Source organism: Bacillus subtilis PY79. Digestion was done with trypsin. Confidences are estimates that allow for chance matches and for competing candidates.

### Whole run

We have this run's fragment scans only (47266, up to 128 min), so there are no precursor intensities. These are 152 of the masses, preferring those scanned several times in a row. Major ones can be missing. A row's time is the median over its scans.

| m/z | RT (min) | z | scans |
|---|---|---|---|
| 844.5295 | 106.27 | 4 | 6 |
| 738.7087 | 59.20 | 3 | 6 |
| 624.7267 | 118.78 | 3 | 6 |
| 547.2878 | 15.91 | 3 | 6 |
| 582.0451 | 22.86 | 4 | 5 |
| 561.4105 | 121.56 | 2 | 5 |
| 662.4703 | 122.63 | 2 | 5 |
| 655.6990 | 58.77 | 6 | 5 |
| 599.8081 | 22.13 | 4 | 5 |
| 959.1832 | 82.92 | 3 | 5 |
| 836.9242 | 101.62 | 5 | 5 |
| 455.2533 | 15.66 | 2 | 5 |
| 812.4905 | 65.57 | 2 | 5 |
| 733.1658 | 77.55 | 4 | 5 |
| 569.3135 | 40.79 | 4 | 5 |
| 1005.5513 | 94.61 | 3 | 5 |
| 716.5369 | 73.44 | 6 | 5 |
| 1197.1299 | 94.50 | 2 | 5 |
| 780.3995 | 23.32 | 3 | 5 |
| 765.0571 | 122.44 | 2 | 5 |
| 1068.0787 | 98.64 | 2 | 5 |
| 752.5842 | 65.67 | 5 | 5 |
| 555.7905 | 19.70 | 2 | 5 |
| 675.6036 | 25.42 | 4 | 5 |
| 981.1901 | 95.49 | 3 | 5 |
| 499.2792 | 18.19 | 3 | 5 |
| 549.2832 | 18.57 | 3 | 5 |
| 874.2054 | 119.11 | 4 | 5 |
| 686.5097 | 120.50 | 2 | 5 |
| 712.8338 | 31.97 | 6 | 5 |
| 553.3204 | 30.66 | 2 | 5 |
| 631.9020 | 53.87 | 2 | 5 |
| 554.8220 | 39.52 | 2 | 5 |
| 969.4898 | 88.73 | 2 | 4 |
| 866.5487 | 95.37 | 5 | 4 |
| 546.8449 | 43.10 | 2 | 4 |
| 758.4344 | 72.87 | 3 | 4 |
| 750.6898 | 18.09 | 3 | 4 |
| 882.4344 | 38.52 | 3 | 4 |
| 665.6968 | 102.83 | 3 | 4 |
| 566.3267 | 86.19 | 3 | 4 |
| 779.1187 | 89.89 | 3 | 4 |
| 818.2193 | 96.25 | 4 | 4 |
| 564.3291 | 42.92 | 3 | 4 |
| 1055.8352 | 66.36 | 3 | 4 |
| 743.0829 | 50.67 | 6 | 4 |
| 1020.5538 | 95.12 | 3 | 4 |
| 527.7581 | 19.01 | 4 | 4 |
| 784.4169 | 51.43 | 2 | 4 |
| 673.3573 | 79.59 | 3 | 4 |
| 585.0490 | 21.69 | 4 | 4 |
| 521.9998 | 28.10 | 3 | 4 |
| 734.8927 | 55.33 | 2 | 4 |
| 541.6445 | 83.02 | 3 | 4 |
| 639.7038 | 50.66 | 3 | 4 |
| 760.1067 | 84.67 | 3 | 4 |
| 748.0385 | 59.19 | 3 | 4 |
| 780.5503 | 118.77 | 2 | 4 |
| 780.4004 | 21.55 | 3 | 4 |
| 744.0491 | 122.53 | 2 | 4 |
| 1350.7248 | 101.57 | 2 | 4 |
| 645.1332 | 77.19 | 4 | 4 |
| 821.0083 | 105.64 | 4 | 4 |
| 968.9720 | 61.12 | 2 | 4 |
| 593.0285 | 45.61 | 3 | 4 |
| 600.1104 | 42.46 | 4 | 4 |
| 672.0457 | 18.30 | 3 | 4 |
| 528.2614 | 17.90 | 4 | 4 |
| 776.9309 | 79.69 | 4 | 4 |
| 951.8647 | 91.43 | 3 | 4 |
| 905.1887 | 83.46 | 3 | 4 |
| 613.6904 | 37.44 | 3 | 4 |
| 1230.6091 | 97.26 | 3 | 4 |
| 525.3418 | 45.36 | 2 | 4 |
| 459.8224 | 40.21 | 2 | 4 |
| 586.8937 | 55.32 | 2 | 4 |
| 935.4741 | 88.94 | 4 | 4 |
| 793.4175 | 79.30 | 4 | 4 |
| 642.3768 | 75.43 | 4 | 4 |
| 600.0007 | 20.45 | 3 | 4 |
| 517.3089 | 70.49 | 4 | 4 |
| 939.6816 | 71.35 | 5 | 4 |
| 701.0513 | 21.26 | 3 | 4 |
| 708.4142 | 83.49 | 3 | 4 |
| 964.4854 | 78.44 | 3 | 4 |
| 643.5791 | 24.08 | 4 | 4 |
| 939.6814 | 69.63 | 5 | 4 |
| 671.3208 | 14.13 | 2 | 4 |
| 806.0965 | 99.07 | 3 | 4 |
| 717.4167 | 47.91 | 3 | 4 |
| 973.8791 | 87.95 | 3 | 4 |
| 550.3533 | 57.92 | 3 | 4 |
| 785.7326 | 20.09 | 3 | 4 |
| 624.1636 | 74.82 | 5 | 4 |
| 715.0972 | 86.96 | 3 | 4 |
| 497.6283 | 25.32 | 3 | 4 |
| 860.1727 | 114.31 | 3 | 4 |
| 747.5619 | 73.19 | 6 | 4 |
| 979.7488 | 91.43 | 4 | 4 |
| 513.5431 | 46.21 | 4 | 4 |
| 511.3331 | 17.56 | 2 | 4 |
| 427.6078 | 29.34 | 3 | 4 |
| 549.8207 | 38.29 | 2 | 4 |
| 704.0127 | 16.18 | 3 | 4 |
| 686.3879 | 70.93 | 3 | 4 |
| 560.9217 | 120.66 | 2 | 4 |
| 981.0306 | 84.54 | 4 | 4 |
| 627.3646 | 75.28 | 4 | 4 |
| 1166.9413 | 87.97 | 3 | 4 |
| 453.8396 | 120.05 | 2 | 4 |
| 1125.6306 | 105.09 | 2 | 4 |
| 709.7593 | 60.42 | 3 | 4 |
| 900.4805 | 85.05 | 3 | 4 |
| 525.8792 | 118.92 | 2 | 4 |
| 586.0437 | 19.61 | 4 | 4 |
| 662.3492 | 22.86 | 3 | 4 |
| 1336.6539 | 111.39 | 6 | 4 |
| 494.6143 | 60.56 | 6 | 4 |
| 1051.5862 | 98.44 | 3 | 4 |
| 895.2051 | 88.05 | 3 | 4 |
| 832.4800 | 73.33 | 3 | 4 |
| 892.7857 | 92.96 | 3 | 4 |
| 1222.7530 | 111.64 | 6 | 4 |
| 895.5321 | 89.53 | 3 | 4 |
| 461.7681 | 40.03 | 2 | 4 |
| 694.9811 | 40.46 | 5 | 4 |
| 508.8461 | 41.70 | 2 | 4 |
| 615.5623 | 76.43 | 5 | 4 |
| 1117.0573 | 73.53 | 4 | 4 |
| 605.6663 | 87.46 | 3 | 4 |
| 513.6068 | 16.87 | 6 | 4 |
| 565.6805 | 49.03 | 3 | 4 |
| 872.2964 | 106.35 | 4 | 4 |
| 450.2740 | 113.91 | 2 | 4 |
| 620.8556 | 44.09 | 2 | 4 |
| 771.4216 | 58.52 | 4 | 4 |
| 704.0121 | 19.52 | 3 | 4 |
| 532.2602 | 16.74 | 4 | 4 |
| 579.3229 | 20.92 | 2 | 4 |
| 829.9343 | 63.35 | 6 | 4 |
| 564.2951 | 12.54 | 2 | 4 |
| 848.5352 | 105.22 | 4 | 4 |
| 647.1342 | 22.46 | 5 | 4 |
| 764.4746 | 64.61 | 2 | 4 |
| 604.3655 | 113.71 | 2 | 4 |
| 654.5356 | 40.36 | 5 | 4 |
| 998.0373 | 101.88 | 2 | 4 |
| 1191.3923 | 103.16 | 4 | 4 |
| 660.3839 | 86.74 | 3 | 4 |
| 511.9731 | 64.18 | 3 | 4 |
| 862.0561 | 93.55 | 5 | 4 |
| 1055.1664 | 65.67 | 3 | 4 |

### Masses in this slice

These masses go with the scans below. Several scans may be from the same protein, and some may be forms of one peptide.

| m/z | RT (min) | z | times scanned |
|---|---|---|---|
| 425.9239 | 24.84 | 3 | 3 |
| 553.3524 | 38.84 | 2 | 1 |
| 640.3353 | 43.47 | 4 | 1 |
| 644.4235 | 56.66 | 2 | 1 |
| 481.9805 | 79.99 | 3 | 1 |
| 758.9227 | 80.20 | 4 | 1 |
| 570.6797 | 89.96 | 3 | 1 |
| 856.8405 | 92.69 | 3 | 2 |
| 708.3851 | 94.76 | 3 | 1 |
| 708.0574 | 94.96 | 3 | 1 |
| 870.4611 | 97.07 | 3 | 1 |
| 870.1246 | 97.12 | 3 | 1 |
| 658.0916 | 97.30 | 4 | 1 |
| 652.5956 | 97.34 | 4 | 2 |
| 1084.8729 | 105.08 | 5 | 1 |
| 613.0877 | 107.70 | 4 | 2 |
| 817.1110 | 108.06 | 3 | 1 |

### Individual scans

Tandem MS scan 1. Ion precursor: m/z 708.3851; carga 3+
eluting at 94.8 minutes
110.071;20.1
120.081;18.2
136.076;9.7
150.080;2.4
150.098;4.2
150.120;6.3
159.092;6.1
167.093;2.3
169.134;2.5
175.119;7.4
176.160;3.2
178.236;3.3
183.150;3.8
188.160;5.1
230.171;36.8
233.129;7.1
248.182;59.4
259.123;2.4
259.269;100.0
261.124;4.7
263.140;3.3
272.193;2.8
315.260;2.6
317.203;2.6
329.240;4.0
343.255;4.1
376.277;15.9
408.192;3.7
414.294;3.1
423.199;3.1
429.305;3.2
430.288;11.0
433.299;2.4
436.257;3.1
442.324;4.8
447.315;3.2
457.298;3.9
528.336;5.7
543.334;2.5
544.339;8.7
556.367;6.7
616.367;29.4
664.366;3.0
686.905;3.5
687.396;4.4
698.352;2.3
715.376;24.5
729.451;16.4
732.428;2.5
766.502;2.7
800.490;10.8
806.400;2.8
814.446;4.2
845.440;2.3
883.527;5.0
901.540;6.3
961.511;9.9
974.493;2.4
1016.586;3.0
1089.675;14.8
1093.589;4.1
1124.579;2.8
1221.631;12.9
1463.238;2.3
Top hit: (+229.16)-SIWIATPYFVPNESIR isolated at M+1 (90%)
Protein: Probable cardiolipin synthase YwiE (ywiE, P45860)
Ion assignments: immonium F 120.081, immonium Y 136.076, immonium W 159.092, y1 175.119, cleaved tag 230.171, b1 317.203, PYF internal 408.192, b2 430.288, b3 616.367, y6-NH3 698.352, y6 715.376, b4 729.451, b5 800.490, y7 814.446, b6-H2O 883.527, b6 901.540, y8 961.511, y9 1124.579, y10 1221.631

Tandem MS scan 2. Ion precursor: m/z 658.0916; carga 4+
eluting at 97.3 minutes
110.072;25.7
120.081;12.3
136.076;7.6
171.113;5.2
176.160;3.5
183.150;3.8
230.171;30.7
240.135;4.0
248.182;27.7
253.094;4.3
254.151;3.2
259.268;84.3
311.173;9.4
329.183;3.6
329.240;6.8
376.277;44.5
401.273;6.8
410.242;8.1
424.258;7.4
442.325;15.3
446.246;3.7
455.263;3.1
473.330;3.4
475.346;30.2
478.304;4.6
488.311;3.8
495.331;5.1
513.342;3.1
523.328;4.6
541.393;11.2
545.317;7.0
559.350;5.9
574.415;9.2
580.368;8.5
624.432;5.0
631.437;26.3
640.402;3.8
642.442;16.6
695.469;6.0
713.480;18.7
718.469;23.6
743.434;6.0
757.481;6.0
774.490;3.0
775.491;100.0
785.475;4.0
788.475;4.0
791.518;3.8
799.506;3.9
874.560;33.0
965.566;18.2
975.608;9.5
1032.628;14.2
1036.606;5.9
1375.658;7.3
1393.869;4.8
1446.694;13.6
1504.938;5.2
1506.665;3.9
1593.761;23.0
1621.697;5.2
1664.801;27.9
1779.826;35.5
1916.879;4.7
Top hit: (+229.16)-VLVTAHDAFAYFGNEYGFK(+229.16) with a sodium ion in place of a proton (+21.982 Da); the site is not settled (90%)
Protein: Manganese-binding lipoprotein MntA (mntA, O34385)
Ion assignments: immonium H 110.072, immonium F 120.081, immonium Y 136.076, cleaved tag 230.171, b1 329.240, y1 376.277, b2 442.325, b3 541.393, y3 580.368, b4-H2O 624.432, b4 642.442, b5-H2O 695.469, b5 713.480, y4 743.434, b7 965.566, b8 1036.606, y9 1375.658, y10 1446.694, y11 1593.761, y12 1664.801, y13 1779.826, y14 1916.879

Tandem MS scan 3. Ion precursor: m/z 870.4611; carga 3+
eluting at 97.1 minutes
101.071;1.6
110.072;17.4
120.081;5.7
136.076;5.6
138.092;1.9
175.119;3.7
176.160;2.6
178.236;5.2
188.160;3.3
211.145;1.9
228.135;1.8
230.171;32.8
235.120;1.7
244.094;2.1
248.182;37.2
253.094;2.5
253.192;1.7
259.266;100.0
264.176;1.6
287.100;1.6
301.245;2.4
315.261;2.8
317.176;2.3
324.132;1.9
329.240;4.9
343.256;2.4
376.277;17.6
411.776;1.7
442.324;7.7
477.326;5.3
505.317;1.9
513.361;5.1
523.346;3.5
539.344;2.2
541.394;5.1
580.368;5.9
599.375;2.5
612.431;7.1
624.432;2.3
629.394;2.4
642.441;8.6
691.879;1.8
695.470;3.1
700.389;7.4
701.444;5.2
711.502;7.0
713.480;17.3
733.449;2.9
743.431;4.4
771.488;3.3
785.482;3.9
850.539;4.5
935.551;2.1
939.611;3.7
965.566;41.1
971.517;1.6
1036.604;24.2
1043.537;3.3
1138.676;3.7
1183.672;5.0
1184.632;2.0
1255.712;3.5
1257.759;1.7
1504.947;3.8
Top hit: (+229.16)-VLVTAHDAFAYFGNEYGFK(+229.16) isolated at M+2 (99%)
Protein: Manganese-binding lipoprotein MntA (mntA, O34385)
Ion assignments: immonium H 110.072, immonium F 120.081, immonium Y 136.076, cleaved tag 230.171, NE internal 244.094, HD internal 253.094, a1 301.245, AHD internal 324.132, b1 329.240, y1 376.277, b2 442.324, y2 523.346, b3 541.394, y3 580.368, b4-H2O 624.432, b4 642.441, b5-H2O 695.470, b11-H2O^2+ 700.389, b5 713.480, y4 743.431, b6 850.539, b7 965.566, b8 1036.604, y7 1043.537, b9 1183.672

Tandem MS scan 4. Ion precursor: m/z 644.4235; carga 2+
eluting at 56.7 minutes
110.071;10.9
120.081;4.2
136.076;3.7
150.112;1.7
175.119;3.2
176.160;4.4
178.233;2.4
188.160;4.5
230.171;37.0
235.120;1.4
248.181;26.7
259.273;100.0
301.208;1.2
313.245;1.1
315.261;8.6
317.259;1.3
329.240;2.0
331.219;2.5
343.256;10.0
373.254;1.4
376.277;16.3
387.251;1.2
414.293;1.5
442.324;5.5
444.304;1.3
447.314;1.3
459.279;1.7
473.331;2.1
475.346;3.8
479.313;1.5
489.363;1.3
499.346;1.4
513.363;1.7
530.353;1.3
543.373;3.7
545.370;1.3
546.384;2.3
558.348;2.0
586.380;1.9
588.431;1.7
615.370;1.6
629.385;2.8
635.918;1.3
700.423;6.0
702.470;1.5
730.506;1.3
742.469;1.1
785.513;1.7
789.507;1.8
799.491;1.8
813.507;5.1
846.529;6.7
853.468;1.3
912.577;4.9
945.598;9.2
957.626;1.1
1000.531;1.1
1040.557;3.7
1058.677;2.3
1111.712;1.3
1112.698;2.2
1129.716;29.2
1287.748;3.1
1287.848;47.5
Top hit: (+229.16)-IVGSNLVK(+229.16) (99%)
Protein: Arginine biosynthesis bifunctional protein ArgJ (argJ, P36843)
Ion assignments: cleaved tag 230.171, a1 315.261, b1 343.256, y1 376.277, b2 442.324, y2 475.346, b3 499.346, b4 586.380, y3 588.431, parent-NH3^2+ 635.918, b5 700.423, y4 702.470, a6 785.513, y5 789.507, b6 813.507, y6 846.529, b7 912.577, y7 945.598, parent 1287.848

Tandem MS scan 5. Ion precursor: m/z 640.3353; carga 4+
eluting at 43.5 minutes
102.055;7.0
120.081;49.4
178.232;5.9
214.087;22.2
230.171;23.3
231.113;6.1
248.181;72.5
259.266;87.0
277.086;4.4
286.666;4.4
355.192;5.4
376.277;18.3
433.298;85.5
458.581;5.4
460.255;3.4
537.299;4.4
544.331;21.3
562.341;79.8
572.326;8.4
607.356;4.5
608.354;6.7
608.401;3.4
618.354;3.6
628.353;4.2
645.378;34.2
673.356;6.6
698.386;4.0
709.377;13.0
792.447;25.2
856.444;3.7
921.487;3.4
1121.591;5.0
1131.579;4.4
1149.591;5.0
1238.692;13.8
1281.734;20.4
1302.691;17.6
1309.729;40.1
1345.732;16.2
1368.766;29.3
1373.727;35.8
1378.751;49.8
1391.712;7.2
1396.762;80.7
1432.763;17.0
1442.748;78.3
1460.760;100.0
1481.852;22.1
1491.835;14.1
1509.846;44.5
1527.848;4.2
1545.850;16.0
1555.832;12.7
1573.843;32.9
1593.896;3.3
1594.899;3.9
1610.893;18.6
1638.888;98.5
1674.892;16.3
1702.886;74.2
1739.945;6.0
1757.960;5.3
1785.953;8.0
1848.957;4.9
Top hit: no confident match

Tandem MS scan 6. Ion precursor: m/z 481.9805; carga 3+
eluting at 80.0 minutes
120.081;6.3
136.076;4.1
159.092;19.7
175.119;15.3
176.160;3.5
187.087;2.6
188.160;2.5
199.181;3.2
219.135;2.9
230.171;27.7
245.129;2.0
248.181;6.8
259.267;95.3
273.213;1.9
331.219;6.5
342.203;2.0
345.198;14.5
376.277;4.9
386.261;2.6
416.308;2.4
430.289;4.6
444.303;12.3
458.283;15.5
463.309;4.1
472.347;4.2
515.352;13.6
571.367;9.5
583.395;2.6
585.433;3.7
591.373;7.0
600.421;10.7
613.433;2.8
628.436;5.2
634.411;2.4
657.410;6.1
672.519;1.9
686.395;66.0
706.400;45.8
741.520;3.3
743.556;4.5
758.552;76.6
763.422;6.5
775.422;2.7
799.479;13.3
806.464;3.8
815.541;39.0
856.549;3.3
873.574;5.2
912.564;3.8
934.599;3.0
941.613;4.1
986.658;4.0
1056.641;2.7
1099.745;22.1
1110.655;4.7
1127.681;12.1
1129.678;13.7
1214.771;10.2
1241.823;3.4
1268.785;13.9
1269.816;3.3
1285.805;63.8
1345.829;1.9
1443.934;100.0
Top hit: (+229.16)-DLLDLIK(+229.16)R (99%)
Protein: Uncharacterized ABC transporter ATP-binding protein YvrA (yvrA, O34631)
Ion assignments: y1 175.119, cleaved tag 230.171, LLD internal 342.203, b1 345.198, a2 430.289, b2 458.283, y2-NH3 515.352, b3 571.367, y3-NH3 628.436, b4 686.395, y4-NH3 741.520, y4 758.552, b5 799.479, y5-NH3 856.549, y5 873.574, b6 912.564, y6 986.658, y7 1099.745, a7 1241.823, b7 1269.816, parent 1443.934

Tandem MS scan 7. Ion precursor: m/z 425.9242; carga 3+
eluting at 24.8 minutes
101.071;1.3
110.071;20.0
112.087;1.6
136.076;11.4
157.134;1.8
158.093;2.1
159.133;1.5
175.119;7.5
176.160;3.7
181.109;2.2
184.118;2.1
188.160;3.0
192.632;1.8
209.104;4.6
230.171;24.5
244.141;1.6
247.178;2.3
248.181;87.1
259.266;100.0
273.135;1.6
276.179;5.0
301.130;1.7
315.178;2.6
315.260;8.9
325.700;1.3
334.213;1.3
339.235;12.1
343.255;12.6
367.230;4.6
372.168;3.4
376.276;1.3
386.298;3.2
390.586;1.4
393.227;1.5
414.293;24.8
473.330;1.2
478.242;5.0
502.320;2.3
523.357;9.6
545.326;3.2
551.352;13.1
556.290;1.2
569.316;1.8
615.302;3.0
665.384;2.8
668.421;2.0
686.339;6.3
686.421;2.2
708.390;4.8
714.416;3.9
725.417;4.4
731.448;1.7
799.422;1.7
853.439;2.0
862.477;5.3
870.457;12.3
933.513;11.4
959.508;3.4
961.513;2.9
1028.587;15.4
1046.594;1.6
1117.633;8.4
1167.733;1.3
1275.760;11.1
Top hit: no peptide assigned

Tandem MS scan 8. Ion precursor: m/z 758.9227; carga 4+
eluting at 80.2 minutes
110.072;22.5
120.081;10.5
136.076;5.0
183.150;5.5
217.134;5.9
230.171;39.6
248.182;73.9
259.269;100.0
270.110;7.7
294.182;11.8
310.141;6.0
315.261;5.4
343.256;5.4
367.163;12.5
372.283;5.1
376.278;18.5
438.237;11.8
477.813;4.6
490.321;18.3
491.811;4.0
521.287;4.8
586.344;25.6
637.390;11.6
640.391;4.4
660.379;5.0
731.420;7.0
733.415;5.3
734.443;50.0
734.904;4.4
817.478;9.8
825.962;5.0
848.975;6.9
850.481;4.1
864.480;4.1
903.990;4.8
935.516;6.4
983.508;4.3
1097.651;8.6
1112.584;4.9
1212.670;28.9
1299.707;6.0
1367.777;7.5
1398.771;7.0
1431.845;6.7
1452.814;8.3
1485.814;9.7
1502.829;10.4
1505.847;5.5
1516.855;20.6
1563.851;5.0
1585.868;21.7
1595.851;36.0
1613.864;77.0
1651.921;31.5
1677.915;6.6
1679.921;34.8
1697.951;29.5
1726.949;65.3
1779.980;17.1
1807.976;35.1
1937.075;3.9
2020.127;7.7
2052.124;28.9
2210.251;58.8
Top hit: unknown

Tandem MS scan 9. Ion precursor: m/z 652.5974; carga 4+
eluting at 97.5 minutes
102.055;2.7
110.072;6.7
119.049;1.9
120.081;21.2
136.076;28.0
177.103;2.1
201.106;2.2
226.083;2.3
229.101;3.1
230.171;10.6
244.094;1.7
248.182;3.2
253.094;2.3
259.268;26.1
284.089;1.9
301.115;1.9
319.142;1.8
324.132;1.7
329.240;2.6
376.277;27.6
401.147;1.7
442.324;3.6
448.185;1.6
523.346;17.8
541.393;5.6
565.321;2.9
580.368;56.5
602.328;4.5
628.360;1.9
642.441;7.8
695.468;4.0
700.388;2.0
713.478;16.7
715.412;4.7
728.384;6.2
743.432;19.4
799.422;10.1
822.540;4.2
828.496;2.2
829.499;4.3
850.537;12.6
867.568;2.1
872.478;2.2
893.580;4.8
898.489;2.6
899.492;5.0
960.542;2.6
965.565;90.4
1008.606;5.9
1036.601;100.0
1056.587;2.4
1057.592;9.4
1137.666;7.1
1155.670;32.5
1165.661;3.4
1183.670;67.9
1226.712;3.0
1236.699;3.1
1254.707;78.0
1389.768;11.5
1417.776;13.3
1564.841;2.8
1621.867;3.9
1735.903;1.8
Relative to scan 2, the neutral mass is about 21.98 Da lighter. Recurring here: that scan's b3, b4, b5, b7, b8, y1, y3 and y4.
Top hit: (+229.16)-VLVTAHDAFAYFGNEYGFK(+229.16) (99%)
Protein: Manganese-binding lipoprotein MntA (mntA, O34385)
Ion assignments: immonium E 102.055, immonium H 110.072, immonium F 120.081, immonium Y 136.076, NE-H2O internal 226.083, cleaved tag 230.171, NE internal 244.094, HD internal 253.094, GNE internal 301.115, FGN internal 319.142, AHD internal 324.132, b1 329.240, y1 376.277, b2 442.324, FGNE internal 448.185, y2 523.346, b3 541.393, y3 580.368, b4 642.441, b5-H2O 695.468, b11-H2O^2+ 700.388, b5 713.478, y4 743.432, a6 822.540, b6 850.537, y5 872.478, b7 965.565, a8 1008.606, b8 1036.601, a9 1155.670, b9-H2O 1165.661, b9 1183.670, a10 1226.712, b10-H2O 1236.699, b10 1254.707, b11 1417.776, b12 1564.841, b13 1621.867, b14 1735.903

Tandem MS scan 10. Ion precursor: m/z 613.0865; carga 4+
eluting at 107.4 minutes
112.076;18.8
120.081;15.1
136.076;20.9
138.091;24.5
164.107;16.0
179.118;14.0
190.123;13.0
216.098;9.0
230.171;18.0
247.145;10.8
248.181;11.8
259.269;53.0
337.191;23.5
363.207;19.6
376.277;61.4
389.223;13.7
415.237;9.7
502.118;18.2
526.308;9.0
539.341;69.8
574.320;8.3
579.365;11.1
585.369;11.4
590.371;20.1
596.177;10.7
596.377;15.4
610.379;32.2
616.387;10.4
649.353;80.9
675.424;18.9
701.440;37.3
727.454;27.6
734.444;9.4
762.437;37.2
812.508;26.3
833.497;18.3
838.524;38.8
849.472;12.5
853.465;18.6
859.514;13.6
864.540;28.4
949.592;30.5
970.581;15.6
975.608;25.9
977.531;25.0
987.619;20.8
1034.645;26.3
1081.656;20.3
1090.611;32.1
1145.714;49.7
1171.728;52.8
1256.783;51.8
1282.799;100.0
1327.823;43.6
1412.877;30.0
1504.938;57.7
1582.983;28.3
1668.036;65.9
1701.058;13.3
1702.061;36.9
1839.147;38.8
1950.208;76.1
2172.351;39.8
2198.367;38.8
Top hit: (+229.16)-FNTGISQLM(+15.99)VFINEAYK(+229.16) (99%)
Protein: Leucine--tRNA ligase (leuS, P36430)
Ion assignments: immonium F 120.081, immonium Y 136.076, cleaved tag 230.171, y1 376.277, y2 539.341, b3-H2O 574.320, y3 610.379, b4 649.353, a5 734.444, b5 762.437, b6 849.472, y5 853.465, b7 977.531, b8 1090.611

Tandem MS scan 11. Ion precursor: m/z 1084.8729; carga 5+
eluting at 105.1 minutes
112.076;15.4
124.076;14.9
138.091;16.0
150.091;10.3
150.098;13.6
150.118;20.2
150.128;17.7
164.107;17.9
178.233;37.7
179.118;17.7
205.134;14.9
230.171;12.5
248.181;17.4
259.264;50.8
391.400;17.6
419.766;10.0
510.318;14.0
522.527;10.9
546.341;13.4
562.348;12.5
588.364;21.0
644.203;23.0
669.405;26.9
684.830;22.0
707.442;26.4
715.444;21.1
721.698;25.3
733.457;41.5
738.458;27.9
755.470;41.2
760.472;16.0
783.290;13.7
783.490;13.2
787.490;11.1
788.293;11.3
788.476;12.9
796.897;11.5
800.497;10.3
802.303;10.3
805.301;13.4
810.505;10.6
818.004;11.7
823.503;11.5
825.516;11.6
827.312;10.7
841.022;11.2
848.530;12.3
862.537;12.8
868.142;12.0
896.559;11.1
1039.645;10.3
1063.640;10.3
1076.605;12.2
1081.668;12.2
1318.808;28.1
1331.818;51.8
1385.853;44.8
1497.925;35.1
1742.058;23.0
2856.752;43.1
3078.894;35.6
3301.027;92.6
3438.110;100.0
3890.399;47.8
Top hit: no confident match

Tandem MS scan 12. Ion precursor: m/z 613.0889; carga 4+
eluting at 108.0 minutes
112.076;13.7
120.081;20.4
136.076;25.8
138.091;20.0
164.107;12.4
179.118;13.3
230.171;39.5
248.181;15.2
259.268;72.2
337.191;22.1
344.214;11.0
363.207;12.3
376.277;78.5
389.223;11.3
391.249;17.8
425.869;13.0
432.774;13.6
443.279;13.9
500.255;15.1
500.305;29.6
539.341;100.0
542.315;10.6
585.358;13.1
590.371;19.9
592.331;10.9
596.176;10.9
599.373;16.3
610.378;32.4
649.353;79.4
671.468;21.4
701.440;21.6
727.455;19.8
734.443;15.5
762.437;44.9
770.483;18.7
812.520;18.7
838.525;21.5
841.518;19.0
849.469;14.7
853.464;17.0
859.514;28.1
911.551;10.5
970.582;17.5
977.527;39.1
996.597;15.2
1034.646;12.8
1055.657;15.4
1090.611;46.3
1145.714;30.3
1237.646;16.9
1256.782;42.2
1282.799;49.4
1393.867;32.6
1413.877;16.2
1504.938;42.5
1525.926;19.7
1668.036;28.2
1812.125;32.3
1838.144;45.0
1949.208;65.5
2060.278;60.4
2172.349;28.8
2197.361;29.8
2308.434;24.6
The same precursor as scan 10. The peaks in common include scan 10's b5, b6, b7, b8, y1, y2, y3 and y5.
Top hit: (+229.16)-FNTGISQLM(+15.99)VFINEAYK(+229.16) (90%)
Protein: Leucine--tRNA ligase (leuS, P36430)
Ion assignments: immonium F 120.081, immonium Y 136.076, cleaved tag 230.171, y1 376.277, y2 539.341, b3 592.331, y3 610.378, b4 649.353, a5 734.443, b5 762.437, b6 849.469, y5 853.464, b7 977.527, b8 1090.611, b9 1237.646

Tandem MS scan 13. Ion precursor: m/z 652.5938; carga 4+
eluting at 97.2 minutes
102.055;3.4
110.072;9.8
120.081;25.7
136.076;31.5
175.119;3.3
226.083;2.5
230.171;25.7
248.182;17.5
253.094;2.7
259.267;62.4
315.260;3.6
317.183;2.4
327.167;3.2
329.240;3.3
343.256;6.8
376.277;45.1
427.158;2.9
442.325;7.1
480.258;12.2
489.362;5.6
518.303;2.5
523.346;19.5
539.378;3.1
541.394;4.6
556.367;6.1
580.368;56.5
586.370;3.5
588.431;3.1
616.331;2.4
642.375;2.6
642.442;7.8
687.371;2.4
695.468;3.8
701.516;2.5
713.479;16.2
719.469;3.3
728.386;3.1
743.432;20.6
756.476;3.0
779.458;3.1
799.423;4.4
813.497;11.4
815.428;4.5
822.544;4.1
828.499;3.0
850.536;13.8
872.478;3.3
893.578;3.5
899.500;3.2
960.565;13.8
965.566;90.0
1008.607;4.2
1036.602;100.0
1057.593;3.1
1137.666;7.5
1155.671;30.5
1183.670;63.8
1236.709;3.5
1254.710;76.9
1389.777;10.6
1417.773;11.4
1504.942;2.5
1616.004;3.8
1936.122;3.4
The same precursor as scan 9 and at about the same time. Shared peaks include scan 9's b9, b10, b11, y1, y2, y3, y4 and y5.
Top hit: (+229.16)-VLVTAHDAFAYFGNEYGFK(+229.16) (99%)
Protein: Manganese-binding lipoprotein MntA (mntA, O34385)
Ion assignments: immonium E 102.055, immonium H 110.072, immonium F 120.081, immonium Y 136.076, cleaved tag 230.171, HD internal 253.094, b1 329.240, y1 376.277, b2 442.325, y2 523.346, b3 541.394, y3 580.368, b4 642.442, b5-H2O 695.468, b5 713.479, y4 743.432, a6 822.544, b6 850.536, y5 872.478, b7 965.566, a8 1008.607, b8 1036.602, a9 1155.671, b9 1183.670, b10-H2O 1236.709, b10 1254.710, a11 1389.777, b11 1417.773

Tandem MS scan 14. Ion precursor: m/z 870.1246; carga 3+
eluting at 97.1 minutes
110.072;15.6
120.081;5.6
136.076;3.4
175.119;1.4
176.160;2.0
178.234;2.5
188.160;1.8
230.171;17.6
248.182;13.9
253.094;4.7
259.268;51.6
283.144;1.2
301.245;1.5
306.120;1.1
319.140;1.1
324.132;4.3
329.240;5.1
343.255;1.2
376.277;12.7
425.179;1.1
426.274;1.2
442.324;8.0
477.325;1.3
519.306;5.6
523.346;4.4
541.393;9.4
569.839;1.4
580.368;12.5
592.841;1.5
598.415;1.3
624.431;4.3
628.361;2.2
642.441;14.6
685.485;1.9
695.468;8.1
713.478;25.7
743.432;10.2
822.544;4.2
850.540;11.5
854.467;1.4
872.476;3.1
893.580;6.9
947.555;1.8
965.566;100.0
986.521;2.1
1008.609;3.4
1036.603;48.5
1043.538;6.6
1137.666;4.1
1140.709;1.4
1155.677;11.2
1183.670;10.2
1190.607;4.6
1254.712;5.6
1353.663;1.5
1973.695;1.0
Top hit: (+229.16)-VLVTAHDAFAYFGNEYGFK(+229.16) isolated at M+1 (99%)
Protein: Manganese-binding lipoprotein MntA (mntA, O34385)
Ion assignments: immonium H 110.072, immonium F 120.081, immonium Y 136.076, cleaved tag 230.171, HD internal 253.094, a1 301.245, FGN internal 319.140, AHD internal 324.132, b1 329.240, y1 376.277, TAHD internal 425.179, b2 442.324, y2 523.346, b3 541.393, y3 580.368, b4-H2O 624.431, b4 642.441, a5 685.485, b5-H2O 695.468, b5 713.478, y4 743.432, a6 822.544, b6 850.540, y5-H2O 854.467, y5 872.476, b7-H2O 947.555, b7 965.566, y6 986.521, a8 1008.609, b8 1036.603, y7 1043.538, a9 1155.677, b9 1183.670, y8 1190.607, b10 1254.712, y9 1353.663

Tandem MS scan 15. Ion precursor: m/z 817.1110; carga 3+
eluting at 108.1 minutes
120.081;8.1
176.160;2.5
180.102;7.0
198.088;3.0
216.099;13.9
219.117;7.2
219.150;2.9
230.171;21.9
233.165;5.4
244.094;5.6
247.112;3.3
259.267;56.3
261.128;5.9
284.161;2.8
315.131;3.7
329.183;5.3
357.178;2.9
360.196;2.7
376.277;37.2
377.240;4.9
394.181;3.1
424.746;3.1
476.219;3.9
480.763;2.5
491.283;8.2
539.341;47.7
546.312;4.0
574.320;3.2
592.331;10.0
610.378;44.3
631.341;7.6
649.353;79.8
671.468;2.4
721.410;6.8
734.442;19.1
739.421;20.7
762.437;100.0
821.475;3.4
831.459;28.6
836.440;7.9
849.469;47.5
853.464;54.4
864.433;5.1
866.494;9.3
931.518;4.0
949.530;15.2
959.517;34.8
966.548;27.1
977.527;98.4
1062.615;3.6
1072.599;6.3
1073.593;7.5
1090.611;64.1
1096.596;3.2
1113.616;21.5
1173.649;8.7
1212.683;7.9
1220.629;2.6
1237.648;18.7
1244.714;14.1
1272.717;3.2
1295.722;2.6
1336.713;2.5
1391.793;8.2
Same neutral mass as scan 10, at another charge. The peaks in common include scan 10's b5, b6, b7, b8, y1, y2, y3 and y5.
Top hit: (+229.16)-FNTGISQLM(+15.99)VFINEAYK(+229.16) (99%)
Protein: Leucine--tRNA ligase (leuS, P36430)
Ion assignments: immonium F 120.081, NT-H2O internal 198.088, NT internal 216.099, M(+15.99)V-CO internal 219.117, cleaved tag 230.171, NE internal 244.094, M(+15.99)V internal 247.112, LM(+15.99) internal 261.128, NEA internal 315.131, ISQ internal 329.183, INE internal 357.178, LM(+15.99)V internal 360.196, y1 376.277, b1 377.240, M(+15.99)VF internal 394.181, SQLM(+15.99) internal 476.219, b2 491.283, y2 539.341, b3-H2O 574.320, b3 592.331, y3 610.378, b4-H2O 631.341, b4 649.353, y4-H2O 721.410, a5 734.442, y4 739.421, b5 762.437, a6 821.475, b6-H2O 831.459, y5-NH3 836.440, b6 849.469, y5 853.464, y6-NH3 949.530, b7-H2O 959.517, y6 966.548, b7 977.527, a8 1062.615, b8-H2O 1072.599, b8-NH3 1073.593, b8 1090.611, y7-NH3 1096.596, y7 1113.616, b9-CH4SO 1173.649, y8 1212.683, b9-NH3 1220.629, b9 1237.648, b10-CH4SO 1272.717, y9-CH4SO 1295.722, b10 1336.713

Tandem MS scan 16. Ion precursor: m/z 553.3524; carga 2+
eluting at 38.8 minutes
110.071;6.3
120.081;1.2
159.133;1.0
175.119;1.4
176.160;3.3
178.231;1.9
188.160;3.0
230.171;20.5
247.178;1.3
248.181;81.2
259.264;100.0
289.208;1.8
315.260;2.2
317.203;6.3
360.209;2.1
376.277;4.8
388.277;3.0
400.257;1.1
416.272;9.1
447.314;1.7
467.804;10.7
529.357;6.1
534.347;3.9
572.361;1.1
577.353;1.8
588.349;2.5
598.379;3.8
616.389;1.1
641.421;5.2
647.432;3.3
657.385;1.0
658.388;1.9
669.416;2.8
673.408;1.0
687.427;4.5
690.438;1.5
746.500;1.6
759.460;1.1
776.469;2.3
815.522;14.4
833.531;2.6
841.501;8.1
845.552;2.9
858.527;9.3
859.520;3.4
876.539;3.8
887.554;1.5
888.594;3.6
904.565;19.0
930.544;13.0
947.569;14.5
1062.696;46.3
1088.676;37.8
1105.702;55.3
Top hit: (+229.16)-SITGAAK(+229.16) (45%); or other (55%)
Protein: HTH-type transcriptional regulator CzcR (czcR, P71025), if the peptide is right
Ion assignments: cleaved tag 230.171, a1 289.208, b1 317.203, y1 376.277, y2 447.314, b4 588.349, parent 1105.702

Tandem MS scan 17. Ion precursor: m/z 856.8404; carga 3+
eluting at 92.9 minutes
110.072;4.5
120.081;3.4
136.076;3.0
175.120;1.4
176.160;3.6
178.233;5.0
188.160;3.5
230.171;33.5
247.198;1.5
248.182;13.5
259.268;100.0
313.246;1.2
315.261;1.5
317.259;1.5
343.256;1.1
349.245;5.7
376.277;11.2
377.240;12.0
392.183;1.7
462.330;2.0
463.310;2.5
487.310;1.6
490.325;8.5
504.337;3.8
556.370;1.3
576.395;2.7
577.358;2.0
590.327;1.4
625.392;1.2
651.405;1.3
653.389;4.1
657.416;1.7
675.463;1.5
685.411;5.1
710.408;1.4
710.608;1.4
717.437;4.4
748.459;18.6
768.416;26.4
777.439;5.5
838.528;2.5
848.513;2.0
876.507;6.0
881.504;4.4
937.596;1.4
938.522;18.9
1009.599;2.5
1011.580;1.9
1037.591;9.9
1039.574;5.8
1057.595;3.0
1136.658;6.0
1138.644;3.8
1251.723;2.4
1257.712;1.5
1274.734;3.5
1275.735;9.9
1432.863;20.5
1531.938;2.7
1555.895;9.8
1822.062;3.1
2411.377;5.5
Top hit: (+229.16)-FLYDIGVVPTK(+229.16)EPFQK(+229.16) (99%)
Protein: Leucine--tRNA ligase (leuS, P36430)
Ion assignments: immonium F 120.081, immonium Y 136.076, cleaved tag 230.171, a1 349.245, y1 376.277, b1 377.240, LYD internal 392.183, a2 462.330, y2-NH3 487.310, b2 490.325, y2 504.337, PTK(+229.16) internal 556.370, a3 625.392, y3 651.405, b3 653.389, PTK(+229.16)E internal 685.411, y4 748.459, b4 768.416, b5 881.504, b6 938.522, a7 1009.599, b7 1037.591, b8 1136.658, y8 1432.863, y9 1531.938

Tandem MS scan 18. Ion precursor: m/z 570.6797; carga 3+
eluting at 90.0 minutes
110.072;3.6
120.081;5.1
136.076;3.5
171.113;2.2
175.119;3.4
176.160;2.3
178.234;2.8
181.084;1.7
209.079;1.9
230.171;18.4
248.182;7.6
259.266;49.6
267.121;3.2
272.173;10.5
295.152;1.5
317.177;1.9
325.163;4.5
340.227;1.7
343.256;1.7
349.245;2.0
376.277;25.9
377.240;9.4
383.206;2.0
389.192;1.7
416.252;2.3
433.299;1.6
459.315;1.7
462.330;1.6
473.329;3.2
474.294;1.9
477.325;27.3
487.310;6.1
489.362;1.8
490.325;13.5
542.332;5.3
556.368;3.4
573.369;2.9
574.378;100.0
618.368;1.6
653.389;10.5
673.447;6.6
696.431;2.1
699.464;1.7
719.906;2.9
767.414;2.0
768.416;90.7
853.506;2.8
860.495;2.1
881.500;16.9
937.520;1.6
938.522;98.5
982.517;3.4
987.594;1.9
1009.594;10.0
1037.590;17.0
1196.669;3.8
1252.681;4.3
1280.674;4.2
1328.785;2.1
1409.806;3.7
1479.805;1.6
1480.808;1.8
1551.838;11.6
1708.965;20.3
Against scan 17, this peptide measures about 858.48 Da lighter. Recurring here: scan 17's b1, b2, b3, b4, b5, b6, b7 and y1. Shifted by that mass: that scan's y8 to 574.378 (y3 here), y9 to 673.447 (y4 here).
Top hit: (+229.16)-FLYDIGVVPTK(+229.16) (99%)
Protein: Leucine--tRNA ligase (leuS, P36430)
Ion assignments: immonium F 120.081, immonium Y 136.076, IG internal 171.113, cleaved tag 230.171, a1 349.245, y1 376.277, b1 377.240, y2-H2O 459.315, a2 462.330, y2 477.325, b2 490.325, y3-H2O 556.368, y3 574.378, b3 653.389, y4 673.447, b4 768.416, a5 853.506, b5 881.500, b6 938.522, a7 1009.594, b7 1037.590

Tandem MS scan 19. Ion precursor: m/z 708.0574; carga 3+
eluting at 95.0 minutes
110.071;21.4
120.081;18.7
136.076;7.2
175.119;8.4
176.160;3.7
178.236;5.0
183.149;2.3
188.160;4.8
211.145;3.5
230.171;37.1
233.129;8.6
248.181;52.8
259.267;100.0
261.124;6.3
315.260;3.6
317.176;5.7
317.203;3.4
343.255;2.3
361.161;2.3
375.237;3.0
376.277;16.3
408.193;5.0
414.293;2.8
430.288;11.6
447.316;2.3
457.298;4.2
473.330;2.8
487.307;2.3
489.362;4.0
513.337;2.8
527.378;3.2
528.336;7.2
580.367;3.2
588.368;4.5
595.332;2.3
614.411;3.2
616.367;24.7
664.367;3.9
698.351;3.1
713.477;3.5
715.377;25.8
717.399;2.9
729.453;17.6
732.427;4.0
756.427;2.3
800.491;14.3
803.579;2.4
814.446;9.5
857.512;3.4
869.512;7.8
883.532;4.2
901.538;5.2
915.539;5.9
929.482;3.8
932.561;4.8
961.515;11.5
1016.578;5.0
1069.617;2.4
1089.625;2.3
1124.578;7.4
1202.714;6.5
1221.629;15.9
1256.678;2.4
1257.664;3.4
Top hit: (+229.16)-SIWIATPYFVPNESIR (99%)
Protein: Probable cardiolipin synthase YwiE (ywiE, P45860)
Ion assignments: immonium F 120.081, immonium Y 136.076, y1 175.119, cleaved tag 230.171, b1 317.203, y3 375.237, PYF internal 408.193, b2 430.288, a3 588.368, b3 616.367, y6-NH3 698.351, y6 715.377, b4 729.453, b5 800.491, y7 814.446, b6-H2O 883.532, b6 901.538, y8 961.515, y9 1124.578, y10 1221.629

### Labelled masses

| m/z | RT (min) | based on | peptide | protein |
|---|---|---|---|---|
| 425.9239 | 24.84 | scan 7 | unknown | - |
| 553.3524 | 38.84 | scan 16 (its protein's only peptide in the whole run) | (+229.16)-SITGAAK(+229.16) (only a guess) | czcR, if the peptide is right (rests on one peptide) |
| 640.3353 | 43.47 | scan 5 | unknown | - |
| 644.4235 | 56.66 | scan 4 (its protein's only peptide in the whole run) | (+229.16)-IVGSNLVK(+229.16) | argJ (rests on one peptide) |
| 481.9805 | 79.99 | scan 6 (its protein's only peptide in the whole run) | (+229.16)-DLLDLIK(+229.16)R | yvrA (rests on one peptide) |
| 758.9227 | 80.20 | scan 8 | unknown | - |
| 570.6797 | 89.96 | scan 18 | (+229.16)-FLYDIGVVPTK(+229.16) | leuS |
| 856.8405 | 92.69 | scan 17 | (+229.16)-FLYDIGVVPTK(+229.16)EPFQK(+229.16) | leuS |
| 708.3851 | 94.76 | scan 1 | (+229.16)-SIWIATPYFVPNESIR isolated at M+1 | ywiE |
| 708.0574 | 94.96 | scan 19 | (+229.16)-SIWIATPYFVPNESIR | ywiE |
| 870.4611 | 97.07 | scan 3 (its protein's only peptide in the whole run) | (+229.16)-VLVTAHDAFAYFGNEYGFK(+229.16) isolated at M+2 | mntA (rests on one peptide) |
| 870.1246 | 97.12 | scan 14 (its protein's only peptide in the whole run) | (+229.16)-VLVTAHDAFAYFGNEYGFK(+229.16) isolated at M+1 | mntA (rests on one peptide) |
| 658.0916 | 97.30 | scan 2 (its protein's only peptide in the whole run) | (+229.16)-VLVTAHDAFAYFGNEYGFK(+229.16) + a sodium ion in place of a proton (+21.982 Da) (site open) | mntA (rests on one peptide) |
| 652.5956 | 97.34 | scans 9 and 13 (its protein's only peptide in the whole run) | (+229.16)-VLVTAHDAFAYFGNEYGFK(+229.16) | mntA (rests on one peptide) |
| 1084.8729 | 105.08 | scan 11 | unknown | - |
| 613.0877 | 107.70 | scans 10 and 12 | (+229.16)-FNTGISQLM(+15.99)VFINEAYK(+229.16) | leuS |
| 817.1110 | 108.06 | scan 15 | (+229.16)-FNTGISQLM(+15.99)VFINEAYK(+229.16) | leuS |

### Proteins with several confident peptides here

- Scans 10, 12, 15, 17 and 18: 3 peptides of Leucine--tRNA ligase (leuS, P36430). These scans cover residues 547-562 and 673-689 of its 804 residues.